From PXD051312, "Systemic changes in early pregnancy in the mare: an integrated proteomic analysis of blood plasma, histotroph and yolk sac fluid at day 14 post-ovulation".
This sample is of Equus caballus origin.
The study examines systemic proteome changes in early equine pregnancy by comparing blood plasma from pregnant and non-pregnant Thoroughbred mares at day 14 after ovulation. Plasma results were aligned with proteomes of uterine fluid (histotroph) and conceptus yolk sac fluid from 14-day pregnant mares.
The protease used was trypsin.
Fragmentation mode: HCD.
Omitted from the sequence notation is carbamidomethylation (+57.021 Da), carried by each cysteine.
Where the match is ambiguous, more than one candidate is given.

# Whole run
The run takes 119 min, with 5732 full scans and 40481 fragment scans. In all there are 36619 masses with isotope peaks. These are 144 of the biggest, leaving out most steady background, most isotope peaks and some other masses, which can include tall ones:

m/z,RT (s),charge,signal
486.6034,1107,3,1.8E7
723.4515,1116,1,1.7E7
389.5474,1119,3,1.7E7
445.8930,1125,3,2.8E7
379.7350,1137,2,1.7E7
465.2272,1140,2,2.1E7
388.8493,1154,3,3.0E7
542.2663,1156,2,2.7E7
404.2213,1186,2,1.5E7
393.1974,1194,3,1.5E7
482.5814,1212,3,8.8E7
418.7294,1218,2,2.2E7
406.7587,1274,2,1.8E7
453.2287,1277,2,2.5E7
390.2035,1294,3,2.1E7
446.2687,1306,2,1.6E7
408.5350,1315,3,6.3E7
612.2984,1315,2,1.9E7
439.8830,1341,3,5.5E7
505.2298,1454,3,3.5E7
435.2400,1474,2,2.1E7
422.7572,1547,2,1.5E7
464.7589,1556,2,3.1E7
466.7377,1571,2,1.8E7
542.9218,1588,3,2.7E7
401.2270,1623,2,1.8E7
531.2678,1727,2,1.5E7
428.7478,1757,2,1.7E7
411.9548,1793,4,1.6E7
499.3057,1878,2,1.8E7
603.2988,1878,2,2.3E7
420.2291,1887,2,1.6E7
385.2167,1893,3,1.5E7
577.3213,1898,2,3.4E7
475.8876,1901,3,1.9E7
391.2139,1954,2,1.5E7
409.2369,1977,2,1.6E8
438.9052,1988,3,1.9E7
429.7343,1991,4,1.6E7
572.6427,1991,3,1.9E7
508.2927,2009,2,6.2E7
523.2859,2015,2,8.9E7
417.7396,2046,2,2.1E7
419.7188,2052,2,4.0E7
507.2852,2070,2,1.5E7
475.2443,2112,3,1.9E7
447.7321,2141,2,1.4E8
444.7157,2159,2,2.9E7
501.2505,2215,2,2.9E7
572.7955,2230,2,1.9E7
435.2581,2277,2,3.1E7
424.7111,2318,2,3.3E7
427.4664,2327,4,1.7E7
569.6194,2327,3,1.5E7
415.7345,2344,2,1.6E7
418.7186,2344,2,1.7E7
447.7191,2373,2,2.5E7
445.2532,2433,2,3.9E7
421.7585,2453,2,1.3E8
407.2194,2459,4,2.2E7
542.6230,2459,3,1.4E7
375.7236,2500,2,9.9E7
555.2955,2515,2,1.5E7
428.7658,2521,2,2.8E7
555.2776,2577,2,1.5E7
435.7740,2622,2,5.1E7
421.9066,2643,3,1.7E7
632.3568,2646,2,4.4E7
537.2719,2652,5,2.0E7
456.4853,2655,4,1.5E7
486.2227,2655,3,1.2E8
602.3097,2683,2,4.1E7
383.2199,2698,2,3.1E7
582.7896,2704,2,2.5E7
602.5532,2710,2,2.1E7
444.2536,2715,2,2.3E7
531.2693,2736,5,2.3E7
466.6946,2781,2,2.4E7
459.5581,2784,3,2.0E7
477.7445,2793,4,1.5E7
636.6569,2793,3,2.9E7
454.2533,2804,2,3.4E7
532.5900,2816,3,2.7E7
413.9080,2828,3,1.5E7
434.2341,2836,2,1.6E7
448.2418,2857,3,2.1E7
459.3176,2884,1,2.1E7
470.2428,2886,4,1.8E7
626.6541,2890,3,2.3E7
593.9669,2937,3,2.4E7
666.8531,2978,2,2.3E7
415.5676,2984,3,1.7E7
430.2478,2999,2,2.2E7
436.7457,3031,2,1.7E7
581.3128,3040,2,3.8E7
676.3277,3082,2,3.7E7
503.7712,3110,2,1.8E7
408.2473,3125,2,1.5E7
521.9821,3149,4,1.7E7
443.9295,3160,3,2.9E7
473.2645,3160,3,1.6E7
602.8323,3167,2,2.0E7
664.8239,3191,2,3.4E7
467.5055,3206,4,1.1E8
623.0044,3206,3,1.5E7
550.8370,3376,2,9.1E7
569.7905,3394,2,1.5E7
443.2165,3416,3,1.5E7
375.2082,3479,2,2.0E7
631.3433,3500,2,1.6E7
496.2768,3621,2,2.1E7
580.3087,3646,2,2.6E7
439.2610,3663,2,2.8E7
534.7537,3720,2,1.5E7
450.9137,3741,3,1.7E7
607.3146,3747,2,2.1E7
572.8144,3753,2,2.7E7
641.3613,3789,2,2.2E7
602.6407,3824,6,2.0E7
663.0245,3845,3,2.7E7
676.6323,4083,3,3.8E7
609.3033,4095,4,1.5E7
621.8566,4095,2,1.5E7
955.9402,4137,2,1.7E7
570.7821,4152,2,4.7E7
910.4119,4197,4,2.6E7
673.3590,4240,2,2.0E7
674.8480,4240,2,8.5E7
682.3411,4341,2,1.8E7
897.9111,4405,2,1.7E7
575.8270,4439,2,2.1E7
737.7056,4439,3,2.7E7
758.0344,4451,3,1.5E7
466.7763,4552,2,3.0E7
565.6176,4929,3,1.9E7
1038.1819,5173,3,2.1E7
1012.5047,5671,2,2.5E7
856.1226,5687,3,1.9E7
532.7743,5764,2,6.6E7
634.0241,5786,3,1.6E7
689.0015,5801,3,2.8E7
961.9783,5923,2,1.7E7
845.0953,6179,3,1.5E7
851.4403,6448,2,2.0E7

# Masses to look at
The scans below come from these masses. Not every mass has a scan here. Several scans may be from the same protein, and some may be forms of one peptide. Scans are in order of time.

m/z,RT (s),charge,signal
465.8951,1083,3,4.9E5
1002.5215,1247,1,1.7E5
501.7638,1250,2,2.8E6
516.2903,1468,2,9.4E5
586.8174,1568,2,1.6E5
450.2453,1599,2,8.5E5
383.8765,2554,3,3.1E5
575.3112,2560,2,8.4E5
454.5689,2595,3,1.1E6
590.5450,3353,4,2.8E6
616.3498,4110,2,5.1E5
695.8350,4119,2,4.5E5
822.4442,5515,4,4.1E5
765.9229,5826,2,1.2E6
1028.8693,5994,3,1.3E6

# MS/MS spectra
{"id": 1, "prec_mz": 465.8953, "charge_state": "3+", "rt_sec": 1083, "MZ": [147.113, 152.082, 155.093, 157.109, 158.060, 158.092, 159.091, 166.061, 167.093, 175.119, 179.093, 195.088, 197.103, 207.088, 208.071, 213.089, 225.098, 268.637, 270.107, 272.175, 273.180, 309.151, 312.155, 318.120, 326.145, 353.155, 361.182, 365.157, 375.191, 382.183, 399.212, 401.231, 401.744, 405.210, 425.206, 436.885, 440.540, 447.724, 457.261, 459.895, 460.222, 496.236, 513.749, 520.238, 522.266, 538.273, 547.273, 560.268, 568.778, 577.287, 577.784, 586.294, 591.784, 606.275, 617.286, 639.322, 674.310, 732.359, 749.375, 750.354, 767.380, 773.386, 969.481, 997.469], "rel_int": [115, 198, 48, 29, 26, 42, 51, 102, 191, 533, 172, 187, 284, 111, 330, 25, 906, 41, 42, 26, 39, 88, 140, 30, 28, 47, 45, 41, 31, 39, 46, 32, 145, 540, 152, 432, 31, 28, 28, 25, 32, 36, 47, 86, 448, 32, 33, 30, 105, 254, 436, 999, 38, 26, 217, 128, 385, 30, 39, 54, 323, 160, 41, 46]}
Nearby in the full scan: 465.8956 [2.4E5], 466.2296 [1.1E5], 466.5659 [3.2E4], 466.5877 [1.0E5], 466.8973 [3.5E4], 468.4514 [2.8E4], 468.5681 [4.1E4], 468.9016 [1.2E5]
Match: SHQNRVGPDTER, high, 99%
Protein: Ubiquitin-like modifier-activating enzyme 1 (UBA1, A0A9L0SGW6)
Assigned peaks: 586.294 -> y10++, 225.098 -> b2+, 405.210 -> y3+, 175.119 -> y1+, 522.266 -> y9++, 577.784 -> y10-NH3++, 436.885 -> y11+++, 674.310 -> y6+, 197.103 -> a2+, 577.287 -> y10-H2O++, 617.286 -> y5+, 773.386 -> y7+, 312.155 -> b5++, 207.088 -> b2-H2O+, 309.151 -> y5++, 520.238 -> y4+, 513.749 -> y9-NH3++, 353.155 -> b3+, 399.212 -> internal QNR, 270.107 -> internal GPD, 158.092 -> y1-NH3+, 496.236 -> b9++, 460.222 -> p-NH3+++, 157.109 -> y1-H2O+, 606.275 -> b5-NH3+, 213.089 -> internal PD, 459.895 -> p-H2O+++

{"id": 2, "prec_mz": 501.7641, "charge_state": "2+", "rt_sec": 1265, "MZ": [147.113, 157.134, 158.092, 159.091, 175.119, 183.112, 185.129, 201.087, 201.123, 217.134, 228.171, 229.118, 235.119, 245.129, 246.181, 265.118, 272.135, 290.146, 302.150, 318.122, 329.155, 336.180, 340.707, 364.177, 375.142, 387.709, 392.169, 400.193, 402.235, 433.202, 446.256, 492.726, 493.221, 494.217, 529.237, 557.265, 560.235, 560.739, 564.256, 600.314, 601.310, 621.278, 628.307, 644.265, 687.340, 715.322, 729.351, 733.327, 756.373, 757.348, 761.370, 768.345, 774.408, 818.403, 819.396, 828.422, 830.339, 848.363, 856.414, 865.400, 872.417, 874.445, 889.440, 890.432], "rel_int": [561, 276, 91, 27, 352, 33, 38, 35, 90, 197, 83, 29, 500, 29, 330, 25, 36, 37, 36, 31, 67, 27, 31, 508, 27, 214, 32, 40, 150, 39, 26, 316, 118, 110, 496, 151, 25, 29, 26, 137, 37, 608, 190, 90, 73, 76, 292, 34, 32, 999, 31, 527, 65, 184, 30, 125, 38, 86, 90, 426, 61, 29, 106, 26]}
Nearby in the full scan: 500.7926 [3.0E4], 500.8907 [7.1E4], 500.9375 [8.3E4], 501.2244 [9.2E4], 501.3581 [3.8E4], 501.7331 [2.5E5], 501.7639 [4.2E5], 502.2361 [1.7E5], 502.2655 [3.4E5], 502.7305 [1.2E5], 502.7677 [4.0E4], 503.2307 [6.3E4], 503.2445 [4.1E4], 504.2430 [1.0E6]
Match: LDGRDAEVK, high, 99%
Protein: B-cell receptor-associated protein (BCAP31, A0A3Q2HD05)
Assigned peaks: 757.348 -> b7+, 147.113 -> y1+, 246.181 -> y2+, 729.351 -> a7+, 387.709 -> y7++, 628.307 -> b6+, 557.265 -> b5+, 600.314 -> a6+, 828.422 -> a8+, 889.440 -> y8+, 856.414 -> b8+, 201.123 -> a2+, 228.171 -> y2-H2O+, 329.155 -> internal DGR, 774.408 -> y7+, 872.417 -> y8-NH3+, 400.193 -> internal GRDA, 229.118 -> b2+, 446.256 -> y4+

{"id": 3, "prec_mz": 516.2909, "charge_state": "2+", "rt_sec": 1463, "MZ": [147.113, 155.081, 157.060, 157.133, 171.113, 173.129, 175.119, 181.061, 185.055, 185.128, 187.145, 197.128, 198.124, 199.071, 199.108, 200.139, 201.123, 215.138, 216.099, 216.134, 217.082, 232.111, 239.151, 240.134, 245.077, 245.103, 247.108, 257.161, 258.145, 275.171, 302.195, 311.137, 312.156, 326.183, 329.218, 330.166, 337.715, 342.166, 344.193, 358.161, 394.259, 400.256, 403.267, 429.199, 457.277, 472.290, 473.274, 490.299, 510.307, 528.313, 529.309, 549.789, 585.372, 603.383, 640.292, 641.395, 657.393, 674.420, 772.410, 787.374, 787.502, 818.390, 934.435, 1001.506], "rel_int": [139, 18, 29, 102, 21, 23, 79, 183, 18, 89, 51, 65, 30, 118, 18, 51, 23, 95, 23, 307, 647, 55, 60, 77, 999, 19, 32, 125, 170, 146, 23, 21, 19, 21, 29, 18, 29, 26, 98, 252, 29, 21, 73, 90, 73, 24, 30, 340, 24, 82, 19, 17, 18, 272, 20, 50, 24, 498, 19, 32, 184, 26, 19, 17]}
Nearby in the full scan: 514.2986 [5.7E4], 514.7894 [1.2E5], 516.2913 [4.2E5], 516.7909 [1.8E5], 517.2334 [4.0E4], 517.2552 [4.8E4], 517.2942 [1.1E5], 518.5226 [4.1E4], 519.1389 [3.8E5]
Match: DELAISKQK, high, 99%
Protein: B-cell receptor-associated protein (BCAP31, A0A3Q2HD05)
Assigned peaks: 245.077 -> b2+, 217.082 -> a2+, 674.420 -> y6+, 490.299 -> y4+, 216.134 -> internal SK, 603.383 -> y5+, 358.161 -> b3+, 787.502 -> y7+, 258.145 -> y2-NH3+, 275.171 -> y2+, 147.113 -> y1+, 257.161 -> y2-H2O+, 157.133 -> internal LA-CO, 344.193 -> internal SKQ, 429.199 -> b4+, 185.128 -> internal LA, 403.267 -> y3+, 457.277 -> internal ISKQ, 198.124 -> internal SK-H2O, 473.274 -> y4-NH3+, 329.218 -> internal ISK, 394.259 -> y7++, 337.715 -> y6++, 657.393 -> y6-NH3+, 472.290 -> y4-H2O+, 302.195 -> y5++, 201.123 -> internal IS, 173.129 -> internal IS-CO, 326.183 -> internal SKQ-H2O, 400.256 -> internal AISK, 330.166 -> a3+, 585.372 -> y5-H2O+

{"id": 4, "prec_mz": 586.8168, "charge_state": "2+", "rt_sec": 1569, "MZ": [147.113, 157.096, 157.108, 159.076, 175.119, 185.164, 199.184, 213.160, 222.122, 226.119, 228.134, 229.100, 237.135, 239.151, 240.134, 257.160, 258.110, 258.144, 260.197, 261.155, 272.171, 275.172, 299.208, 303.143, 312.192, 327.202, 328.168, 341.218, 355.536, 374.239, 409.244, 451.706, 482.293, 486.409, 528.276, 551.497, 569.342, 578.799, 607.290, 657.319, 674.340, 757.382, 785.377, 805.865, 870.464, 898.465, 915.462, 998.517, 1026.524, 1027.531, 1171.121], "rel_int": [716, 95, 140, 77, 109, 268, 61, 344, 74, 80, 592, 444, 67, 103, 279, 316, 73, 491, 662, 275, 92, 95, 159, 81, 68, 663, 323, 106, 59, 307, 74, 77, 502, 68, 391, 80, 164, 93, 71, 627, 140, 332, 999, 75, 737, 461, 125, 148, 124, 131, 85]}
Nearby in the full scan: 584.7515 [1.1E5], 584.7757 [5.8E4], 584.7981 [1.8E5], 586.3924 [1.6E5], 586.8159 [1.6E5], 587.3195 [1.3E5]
Match: RELEEQLQK, high, 98%
Protein: ADP-ribose pyrophosphatase, mitochondrial (NUDT9, A0A3Q2HZH7)
Assigned peaks: 785.377 -> b6+, 870.464 -> y7-NH3+, 147.113 -> y1+, 657.319 -> b5+, 258.144 -> y2-NH3+, 898.465 -> b7+, 528.276 -> b4+, 757.382 -> a6+, 257.160 -> y2-H2O+, 998.517 -> y8-H2O+, 1027.531 -> b8+ isotope, 1026.524 -> b8+, 275.172 -> y2+, 258.110 -> internal EQ

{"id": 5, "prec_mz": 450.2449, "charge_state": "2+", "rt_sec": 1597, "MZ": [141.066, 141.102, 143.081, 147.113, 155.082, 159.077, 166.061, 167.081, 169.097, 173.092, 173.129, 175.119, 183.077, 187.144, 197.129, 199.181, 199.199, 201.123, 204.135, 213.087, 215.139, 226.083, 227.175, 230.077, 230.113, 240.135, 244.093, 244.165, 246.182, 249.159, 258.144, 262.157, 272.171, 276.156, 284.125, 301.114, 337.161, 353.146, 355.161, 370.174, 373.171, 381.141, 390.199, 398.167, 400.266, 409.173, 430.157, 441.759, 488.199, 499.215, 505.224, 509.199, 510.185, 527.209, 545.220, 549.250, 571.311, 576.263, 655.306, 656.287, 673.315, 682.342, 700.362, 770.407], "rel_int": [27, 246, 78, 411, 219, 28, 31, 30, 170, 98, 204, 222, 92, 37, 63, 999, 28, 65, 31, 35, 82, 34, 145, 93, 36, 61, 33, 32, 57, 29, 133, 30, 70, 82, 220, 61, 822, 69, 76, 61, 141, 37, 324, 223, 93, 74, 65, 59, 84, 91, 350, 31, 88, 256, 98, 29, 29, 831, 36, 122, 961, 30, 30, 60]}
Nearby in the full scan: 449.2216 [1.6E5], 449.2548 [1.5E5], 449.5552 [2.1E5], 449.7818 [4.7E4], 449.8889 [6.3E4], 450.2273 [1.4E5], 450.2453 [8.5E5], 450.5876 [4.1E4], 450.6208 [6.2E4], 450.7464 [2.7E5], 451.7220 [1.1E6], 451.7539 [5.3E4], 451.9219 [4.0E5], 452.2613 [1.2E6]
Match: LLPADNEK, high, 99%
Protein: Acetyltransferase component of pyruvate dehydrogenase complex (DLAT, A0A9L0TBB9)
Assigned peaks: 199.181 -> a2+, 673.315 -> y6+, 576.263 -> y5+, 337.161 -> y6++, 147.113 -> y1+, 505.224 -> y4+, 390.199 -> y3+, 527.209 -> internal PADNE, 141.102 -> internal PA-CO, 398.167 -> internal PADN, 284.125 -> internal PAD, 169.097 -> internal PA, 227.175 -> b2+, 373.171 -> y3-NH3+, 258.144 -> y2-H2O+, 656.287 -> y6-NH3+, 230.077 -> internal DN, 488.199 -> y4-NH3+, 276.156 -> y2+, 430.157 -> internal ADNE, 301.114 -> internal ADN, 655.306 -> y6-H2O+, 226.083 -> internal NE-H2O, 244.093 -> internal NE

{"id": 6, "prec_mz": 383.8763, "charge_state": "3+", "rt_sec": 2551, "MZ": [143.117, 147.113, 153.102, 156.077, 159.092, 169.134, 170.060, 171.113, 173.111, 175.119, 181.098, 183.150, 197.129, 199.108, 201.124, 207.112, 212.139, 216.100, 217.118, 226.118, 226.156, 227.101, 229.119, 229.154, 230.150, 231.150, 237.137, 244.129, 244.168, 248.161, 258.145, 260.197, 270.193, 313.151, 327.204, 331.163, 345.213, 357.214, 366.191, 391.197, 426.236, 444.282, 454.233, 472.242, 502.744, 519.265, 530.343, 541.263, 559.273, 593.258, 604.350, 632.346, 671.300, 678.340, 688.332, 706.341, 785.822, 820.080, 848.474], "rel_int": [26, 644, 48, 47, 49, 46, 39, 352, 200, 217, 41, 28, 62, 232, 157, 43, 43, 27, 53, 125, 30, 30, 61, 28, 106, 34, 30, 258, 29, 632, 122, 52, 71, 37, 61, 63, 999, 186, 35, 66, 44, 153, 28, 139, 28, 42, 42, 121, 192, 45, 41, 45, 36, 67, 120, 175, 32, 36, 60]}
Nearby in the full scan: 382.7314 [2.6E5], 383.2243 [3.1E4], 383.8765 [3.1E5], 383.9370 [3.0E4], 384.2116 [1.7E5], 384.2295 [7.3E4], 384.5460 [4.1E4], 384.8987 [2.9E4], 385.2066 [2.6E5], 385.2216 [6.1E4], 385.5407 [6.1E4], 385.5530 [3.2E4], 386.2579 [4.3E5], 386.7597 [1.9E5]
Match: KDIDSFVPTK, high, 99%
Protein: Acetyltransferase component of pyruvate dehydrogenase complex (DLAT, A0A9L0TBB9)
Assigned peaks: 345.213 -> y3+, 147.113 -> y1+, 248.161 -> y2+, 171.113 -> internal PT-CO, 244.129 -> b2+, 199.108 -> internal PT, 173.111 -> y3++, 559.273 -> b5+, 357.214 -> b3+, 706.341 -> b6+, 201.124 -> internal DI-CO, 444.282 -> y4+, 472.242 -> b4+, 226.118 -> b2-H2O+, 541.263 -> b5-H2O+, 688.332 -> b6-H2O+, 230.150 -> y2-H2O+, 197.129 -> internal VP, 229.119 -> internal DI, 327.204 -> y3-H2O+, 169.134 -> internal VP-CO, 181.098 -> internal PT-H2O, 227.101 -> b2-NH3+, 454.233 -> b4-H2O+

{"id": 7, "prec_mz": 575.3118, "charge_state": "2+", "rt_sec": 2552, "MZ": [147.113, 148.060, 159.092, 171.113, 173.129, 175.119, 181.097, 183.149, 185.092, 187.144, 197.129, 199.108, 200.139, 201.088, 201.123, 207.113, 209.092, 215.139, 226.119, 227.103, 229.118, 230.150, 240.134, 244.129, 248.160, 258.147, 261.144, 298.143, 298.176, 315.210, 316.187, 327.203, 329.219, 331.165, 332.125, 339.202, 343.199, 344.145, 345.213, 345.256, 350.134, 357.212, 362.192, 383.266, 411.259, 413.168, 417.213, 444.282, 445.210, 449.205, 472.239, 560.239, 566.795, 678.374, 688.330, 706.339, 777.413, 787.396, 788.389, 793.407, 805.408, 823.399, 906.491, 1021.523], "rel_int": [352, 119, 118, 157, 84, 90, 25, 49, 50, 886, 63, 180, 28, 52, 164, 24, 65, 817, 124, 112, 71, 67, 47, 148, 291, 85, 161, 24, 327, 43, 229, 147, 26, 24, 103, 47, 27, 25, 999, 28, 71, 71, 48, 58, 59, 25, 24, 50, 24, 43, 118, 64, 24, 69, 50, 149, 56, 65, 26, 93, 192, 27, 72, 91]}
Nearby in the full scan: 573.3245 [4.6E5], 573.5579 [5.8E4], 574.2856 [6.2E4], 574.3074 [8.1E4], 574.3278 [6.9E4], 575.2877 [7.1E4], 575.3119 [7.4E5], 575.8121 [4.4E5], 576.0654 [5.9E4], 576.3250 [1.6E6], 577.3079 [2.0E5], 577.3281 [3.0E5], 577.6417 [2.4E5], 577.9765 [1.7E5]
The same neutral mass as scan 6, at another charge and at about the same time. Recurring here: scan 6's b2+, b3+, b4+, b6+, y1+, y2+, y3+ and y4+.
Match: KDIDSFVPTK, high, 99%
Protein: Acetyltransferase component of pyruvate dehydrogenase complex (DLAT, A0A9L0TBB9)
Assigned peaks: 345.213 -> y3+, 147.113 -> y1+, 298.176 -> internal VPT, 248.160 -> y2+, 805.408 -> b7+, 199.108 -> internal PT, 201.123 -> internal DI-CO, 171.113 -> internal PT-CO, 706.339 -> b6+, 244.129 -> b2+, 327.203 -> y3-H2O+, 226.119 -> b2-H2O+, 472.239 -> b4+, 227.103 -> b2-NH3+, 332.125 -> internal DSF-H2O, 793.407 -> y7+, 1021.523 -> y9+, 906.491 -> y8+, 350.134 -> internal DSF, 357.212 -> b3+, 229.118 -> internal DI, 230.150 -> y2-H2O+, 787.396 -> b7-H2O+, 197.129 -> internal VP, 777.413 -> a7+, 688.330 -> b6-H2O+, 444.282 -> y4+, 339.202 -> b3-H2O+, 449.205 -> internal DSFV, 329.219 -> a3+, 181.097 -> internal PT-H2O, 344.145 -> internal DID, 566.795 -> p-NH3++

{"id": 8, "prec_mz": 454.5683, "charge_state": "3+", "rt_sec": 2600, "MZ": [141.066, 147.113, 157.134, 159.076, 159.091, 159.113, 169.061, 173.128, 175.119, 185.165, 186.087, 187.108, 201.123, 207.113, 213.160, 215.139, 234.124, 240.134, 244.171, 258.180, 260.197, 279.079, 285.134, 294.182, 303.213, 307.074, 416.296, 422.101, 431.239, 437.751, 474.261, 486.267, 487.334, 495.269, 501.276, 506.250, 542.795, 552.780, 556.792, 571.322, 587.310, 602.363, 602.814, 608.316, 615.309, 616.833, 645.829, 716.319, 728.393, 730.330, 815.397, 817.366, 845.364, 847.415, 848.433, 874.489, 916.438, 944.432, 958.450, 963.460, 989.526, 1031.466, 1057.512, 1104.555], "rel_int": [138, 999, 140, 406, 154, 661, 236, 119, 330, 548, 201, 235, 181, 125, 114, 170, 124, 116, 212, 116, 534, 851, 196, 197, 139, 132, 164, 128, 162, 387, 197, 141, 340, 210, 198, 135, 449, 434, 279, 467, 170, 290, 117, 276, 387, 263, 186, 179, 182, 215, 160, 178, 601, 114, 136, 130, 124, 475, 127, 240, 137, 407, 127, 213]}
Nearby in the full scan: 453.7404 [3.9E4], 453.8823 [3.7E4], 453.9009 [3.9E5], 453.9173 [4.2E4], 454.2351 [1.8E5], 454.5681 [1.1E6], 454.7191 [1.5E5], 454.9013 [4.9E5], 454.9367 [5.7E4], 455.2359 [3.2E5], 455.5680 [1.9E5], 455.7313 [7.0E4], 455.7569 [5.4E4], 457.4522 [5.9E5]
Match: ASVDDSRLEELK, high, 99%
Protein: Ubiquitin-like modifier-activating enzyme 1 (UBA1, A0A9L0SGW6)
Assigned peaks: 147.113 -> y1+, 260.197 -> y2+, 552.780 -> y9++, 159.076 -> b2+, 437.751 -> y7++, 1104.555 -> y9+, 495.269 -> y8++, 645.829 -> y11++, 486.267 -> internal SRLE, 141.066 -> b2-H2O+, 989.526 -> y8+, 240.134 -> b3-H2O+

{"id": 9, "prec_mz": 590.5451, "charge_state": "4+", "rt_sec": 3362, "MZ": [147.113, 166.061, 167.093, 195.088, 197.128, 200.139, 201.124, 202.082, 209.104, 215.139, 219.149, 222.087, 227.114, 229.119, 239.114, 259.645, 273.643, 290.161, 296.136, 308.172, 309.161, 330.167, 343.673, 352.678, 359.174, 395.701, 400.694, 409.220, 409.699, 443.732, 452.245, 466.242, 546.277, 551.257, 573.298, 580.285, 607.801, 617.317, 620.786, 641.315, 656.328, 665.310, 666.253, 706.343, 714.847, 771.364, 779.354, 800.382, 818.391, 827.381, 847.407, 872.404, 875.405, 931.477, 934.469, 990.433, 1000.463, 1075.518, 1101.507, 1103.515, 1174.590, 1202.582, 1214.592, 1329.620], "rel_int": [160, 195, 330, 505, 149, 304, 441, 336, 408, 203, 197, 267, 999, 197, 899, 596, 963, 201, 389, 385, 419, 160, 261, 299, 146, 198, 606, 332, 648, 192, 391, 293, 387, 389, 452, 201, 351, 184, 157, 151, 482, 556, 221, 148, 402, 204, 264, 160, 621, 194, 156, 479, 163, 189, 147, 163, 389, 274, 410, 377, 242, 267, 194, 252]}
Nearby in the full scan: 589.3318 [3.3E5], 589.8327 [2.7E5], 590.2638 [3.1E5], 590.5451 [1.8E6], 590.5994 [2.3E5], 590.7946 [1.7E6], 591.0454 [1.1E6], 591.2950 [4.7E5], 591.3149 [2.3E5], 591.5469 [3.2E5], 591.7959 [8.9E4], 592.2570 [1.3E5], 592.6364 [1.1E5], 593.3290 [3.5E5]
Match: no peptide assigned

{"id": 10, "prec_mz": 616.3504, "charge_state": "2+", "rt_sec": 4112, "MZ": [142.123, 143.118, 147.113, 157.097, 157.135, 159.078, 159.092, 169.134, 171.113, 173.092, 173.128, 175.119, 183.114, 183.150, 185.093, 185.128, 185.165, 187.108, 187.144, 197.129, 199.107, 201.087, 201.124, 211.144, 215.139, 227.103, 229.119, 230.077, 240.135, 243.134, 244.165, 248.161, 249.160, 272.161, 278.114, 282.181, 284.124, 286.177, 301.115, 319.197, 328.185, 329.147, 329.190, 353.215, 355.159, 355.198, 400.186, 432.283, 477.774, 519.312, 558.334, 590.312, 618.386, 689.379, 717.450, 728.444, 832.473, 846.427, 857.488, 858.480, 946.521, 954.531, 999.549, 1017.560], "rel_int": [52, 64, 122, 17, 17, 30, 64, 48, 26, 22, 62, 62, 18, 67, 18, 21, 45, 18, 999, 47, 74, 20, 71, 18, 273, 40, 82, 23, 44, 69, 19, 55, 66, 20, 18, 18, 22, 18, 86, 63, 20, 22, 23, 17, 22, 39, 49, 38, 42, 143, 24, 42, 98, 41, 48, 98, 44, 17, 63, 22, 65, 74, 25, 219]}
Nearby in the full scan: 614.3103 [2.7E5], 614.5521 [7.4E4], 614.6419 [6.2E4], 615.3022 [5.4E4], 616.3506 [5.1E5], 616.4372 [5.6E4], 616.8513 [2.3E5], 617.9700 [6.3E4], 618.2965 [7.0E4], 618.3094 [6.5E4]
Match: TIANDVVSLATK, high, 99%
Protein: Acetyltransferase component of pyruvate dehydrogenase complex (DLAT, A0A9L0TBB9)
Assigned peaks: 187.144 -> a2+, 215.139 -> b2+, 1017.560 -> y10+, 519.312 -> y5+, 147.113 -> y1+, 618.386 -> y6+, 301.115 -> internal AND, 201.124 -> internal SL, 946.521 -> y9+, 319.197 -> y3+, 173.128 -> internal SL-CO, 248.161 -> y2+, 400.186 -> internal ANDV, 717.450 -> y7+, 197.129 -> b2-H2O+, 832.473 -> y8+, 432.283 -> y4+, 999.549 -> y10-H2O+, 230.077 -> internal ND, 329.147 -> internal NDV, 173.092 -> internal AT, 185.128 -> internal IA, 272.161 -> internal SLA, 183.114 -> internal SL-H2O, 286.177 -> b3+, 187.108 -> internal VS, 157.135 -> internal IA-CO

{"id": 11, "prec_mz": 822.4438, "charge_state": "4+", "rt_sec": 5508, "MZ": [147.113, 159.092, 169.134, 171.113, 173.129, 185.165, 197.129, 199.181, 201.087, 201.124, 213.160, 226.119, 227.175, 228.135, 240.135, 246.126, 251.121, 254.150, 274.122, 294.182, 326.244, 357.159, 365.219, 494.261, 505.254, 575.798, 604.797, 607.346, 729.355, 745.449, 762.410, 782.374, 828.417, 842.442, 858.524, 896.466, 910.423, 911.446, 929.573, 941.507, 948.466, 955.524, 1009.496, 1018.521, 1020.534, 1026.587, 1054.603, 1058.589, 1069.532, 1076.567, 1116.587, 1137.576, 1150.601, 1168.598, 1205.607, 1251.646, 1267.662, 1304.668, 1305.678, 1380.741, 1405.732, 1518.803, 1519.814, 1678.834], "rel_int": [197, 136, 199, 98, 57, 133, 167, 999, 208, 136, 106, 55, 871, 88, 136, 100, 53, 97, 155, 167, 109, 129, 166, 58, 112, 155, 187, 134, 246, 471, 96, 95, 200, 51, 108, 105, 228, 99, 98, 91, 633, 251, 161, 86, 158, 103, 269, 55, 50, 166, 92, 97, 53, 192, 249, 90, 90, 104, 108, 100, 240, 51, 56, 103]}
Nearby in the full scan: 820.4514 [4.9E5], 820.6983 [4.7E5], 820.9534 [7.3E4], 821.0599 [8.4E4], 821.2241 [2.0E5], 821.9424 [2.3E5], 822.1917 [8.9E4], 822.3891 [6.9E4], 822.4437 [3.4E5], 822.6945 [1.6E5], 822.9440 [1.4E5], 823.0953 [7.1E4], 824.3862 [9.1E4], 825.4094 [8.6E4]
Match: ILVAEGTRDVPVGSVICITVEKPEDIEAFK picked at isotope +2, high, 99%
Protein: Acetyltransferase component of pyruvate dehydrogenase complex (DLAT, A0A9L0TBB9)
Assigned peaks: 199.181 -> a2+, 227.175 -> b2+, 948.466 -> y8+, 1054.603 -> b10+, 955.524 -> b9+, 1205.607 -> y10+, 1405.732 -> y12+, 201.087 -> internal AE, 169.134 -> internal VP-CO, 147.113 -> y1+, 294.182 -> y2+, 197.129 -> internal VP, 1076.567 -> y9+, 365.219 -> y3+, 274.122 -> internal IC, 201.124 -> internal TV, 607.346 -> y5+, 185.165 -> internal LV-CO, 326.244 -> b3+, 1305.678 -> y11+ isotope, 213.160 -> internal LV, 896.466 -> y15++, 1304.668 -> y11+, 1678.834 -> y14+, 246.126 -> internal IC-CO, 171.113 -> internal VA, 254.150 -> internal PVG, 494.261 -> y4+, 173.129 -> internal TV-CO, 1519.814 -> y13+ isotope, 1518.803 -> y13+

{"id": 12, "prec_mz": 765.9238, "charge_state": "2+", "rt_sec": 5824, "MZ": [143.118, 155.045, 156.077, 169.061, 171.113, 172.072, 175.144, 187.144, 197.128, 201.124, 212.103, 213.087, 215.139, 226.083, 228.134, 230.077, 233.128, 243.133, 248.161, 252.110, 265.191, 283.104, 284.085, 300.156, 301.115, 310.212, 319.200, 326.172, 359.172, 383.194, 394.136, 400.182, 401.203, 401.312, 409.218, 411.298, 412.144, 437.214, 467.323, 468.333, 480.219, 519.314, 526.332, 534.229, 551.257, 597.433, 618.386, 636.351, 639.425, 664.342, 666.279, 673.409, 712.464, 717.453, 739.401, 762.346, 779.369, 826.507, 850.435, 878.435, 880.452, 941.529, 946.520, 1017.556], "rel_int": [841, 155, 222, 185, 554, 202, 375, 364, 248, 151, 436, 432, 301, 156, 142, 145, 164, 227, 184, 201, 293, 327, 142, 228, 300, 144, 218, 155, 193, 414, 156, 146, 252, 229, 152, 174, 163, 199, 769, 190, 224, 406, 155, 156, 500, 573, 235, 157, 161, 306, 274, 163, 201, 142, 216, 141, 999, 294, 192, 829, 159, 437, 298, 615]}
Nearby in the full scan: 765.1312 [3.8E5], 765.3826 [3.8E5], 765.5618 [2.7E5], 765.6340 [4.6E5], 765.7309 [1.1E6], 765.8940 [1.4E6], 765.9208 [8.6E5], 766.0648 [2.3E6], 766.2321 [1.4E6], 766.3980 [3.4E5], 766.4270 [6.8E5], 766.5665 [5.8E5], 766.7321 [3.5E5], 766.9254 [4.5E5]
Compared with scan 10, the neutral mass is about 299.15 Da heavier. The peaks in common include that scan's y2+, y3+, y5+, y6+, y7+, y9+ and y10+.
Match: GLETIANDVVSLATK, high, 99%
Protein: Acetyltransferase component of pyruvate dehydrogenase complex (DLAT, A0A9L0TBB9)
Assigned peaks: 143.118 -> a2+, 1017.556 -> y10+, 171.113 -> b2+, 383.194 -> b4-H2O+, 519.314 -> y5+, 301.115 -> internal AND, 946.520 -> y9+, 401.203 -> b4+, 618.386 -> y6+, 300.156 -> b3+, 319.200 -> y3+, 248.161 -> y2+, 400.182 -> internal ANDV, 717.453 -> y7+

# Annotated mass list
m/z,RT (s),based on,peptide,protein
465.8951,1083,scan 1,SHQNRVGPDTER,UBA1
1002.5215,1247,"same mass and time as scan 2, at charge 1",LDGRDAEVK,BCAP31
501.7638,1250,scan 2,LDGRDAEVK,BCAP31
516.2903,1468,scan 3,DELAISKQK,BCAP31
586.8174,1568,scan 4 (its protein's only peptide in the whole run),RELEEQLQK,NUDT9 (rests on one peptide)
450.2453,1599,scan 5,LLPADNEK,DLAT
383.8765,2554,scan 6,KDIDSFVPTK,DLAT
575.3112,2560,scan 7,KDIDSFVPTK,DLAT
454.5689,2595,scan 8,ASVDDSRLEELK,UBA1
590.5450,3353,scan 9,unlabelled,-
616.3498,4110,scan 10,TIANDVVSLATK,DLAT
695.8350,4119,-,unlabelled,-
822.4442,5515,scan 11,ILVAEGTRDVPVGSVICITVEKPEDIEAFK picked at isotope +2,DLAT
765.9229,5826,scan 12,GLETIANDVVSLATK,DLAT
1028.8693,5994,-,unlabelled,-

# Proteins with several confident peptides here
- Scans 1 and 8: 2 peptides of Ubiquitin-like modifier-activating enzyme 1 (UBA1, A0A9L0SGW6). These scans cover residues 507-518 and 779-790 of its 1018 residues.
- Scans 2 and 3: 2 peptides of B-cell receptor-associated protein (BCAP31, A0A3Q2HD05). These scans cover residues 188-196 and 213-221 of its 266 residues.
- Scans 5, 6, 7, 10, 11 and 12: 5 peptides of Acetyltransferase component of pyruvate dehydrogenase complex (DLAT, A0A9L0TBB9). These scans cover residues 148-177, 402-411, 549-563 and 613-620 of its 663 residues.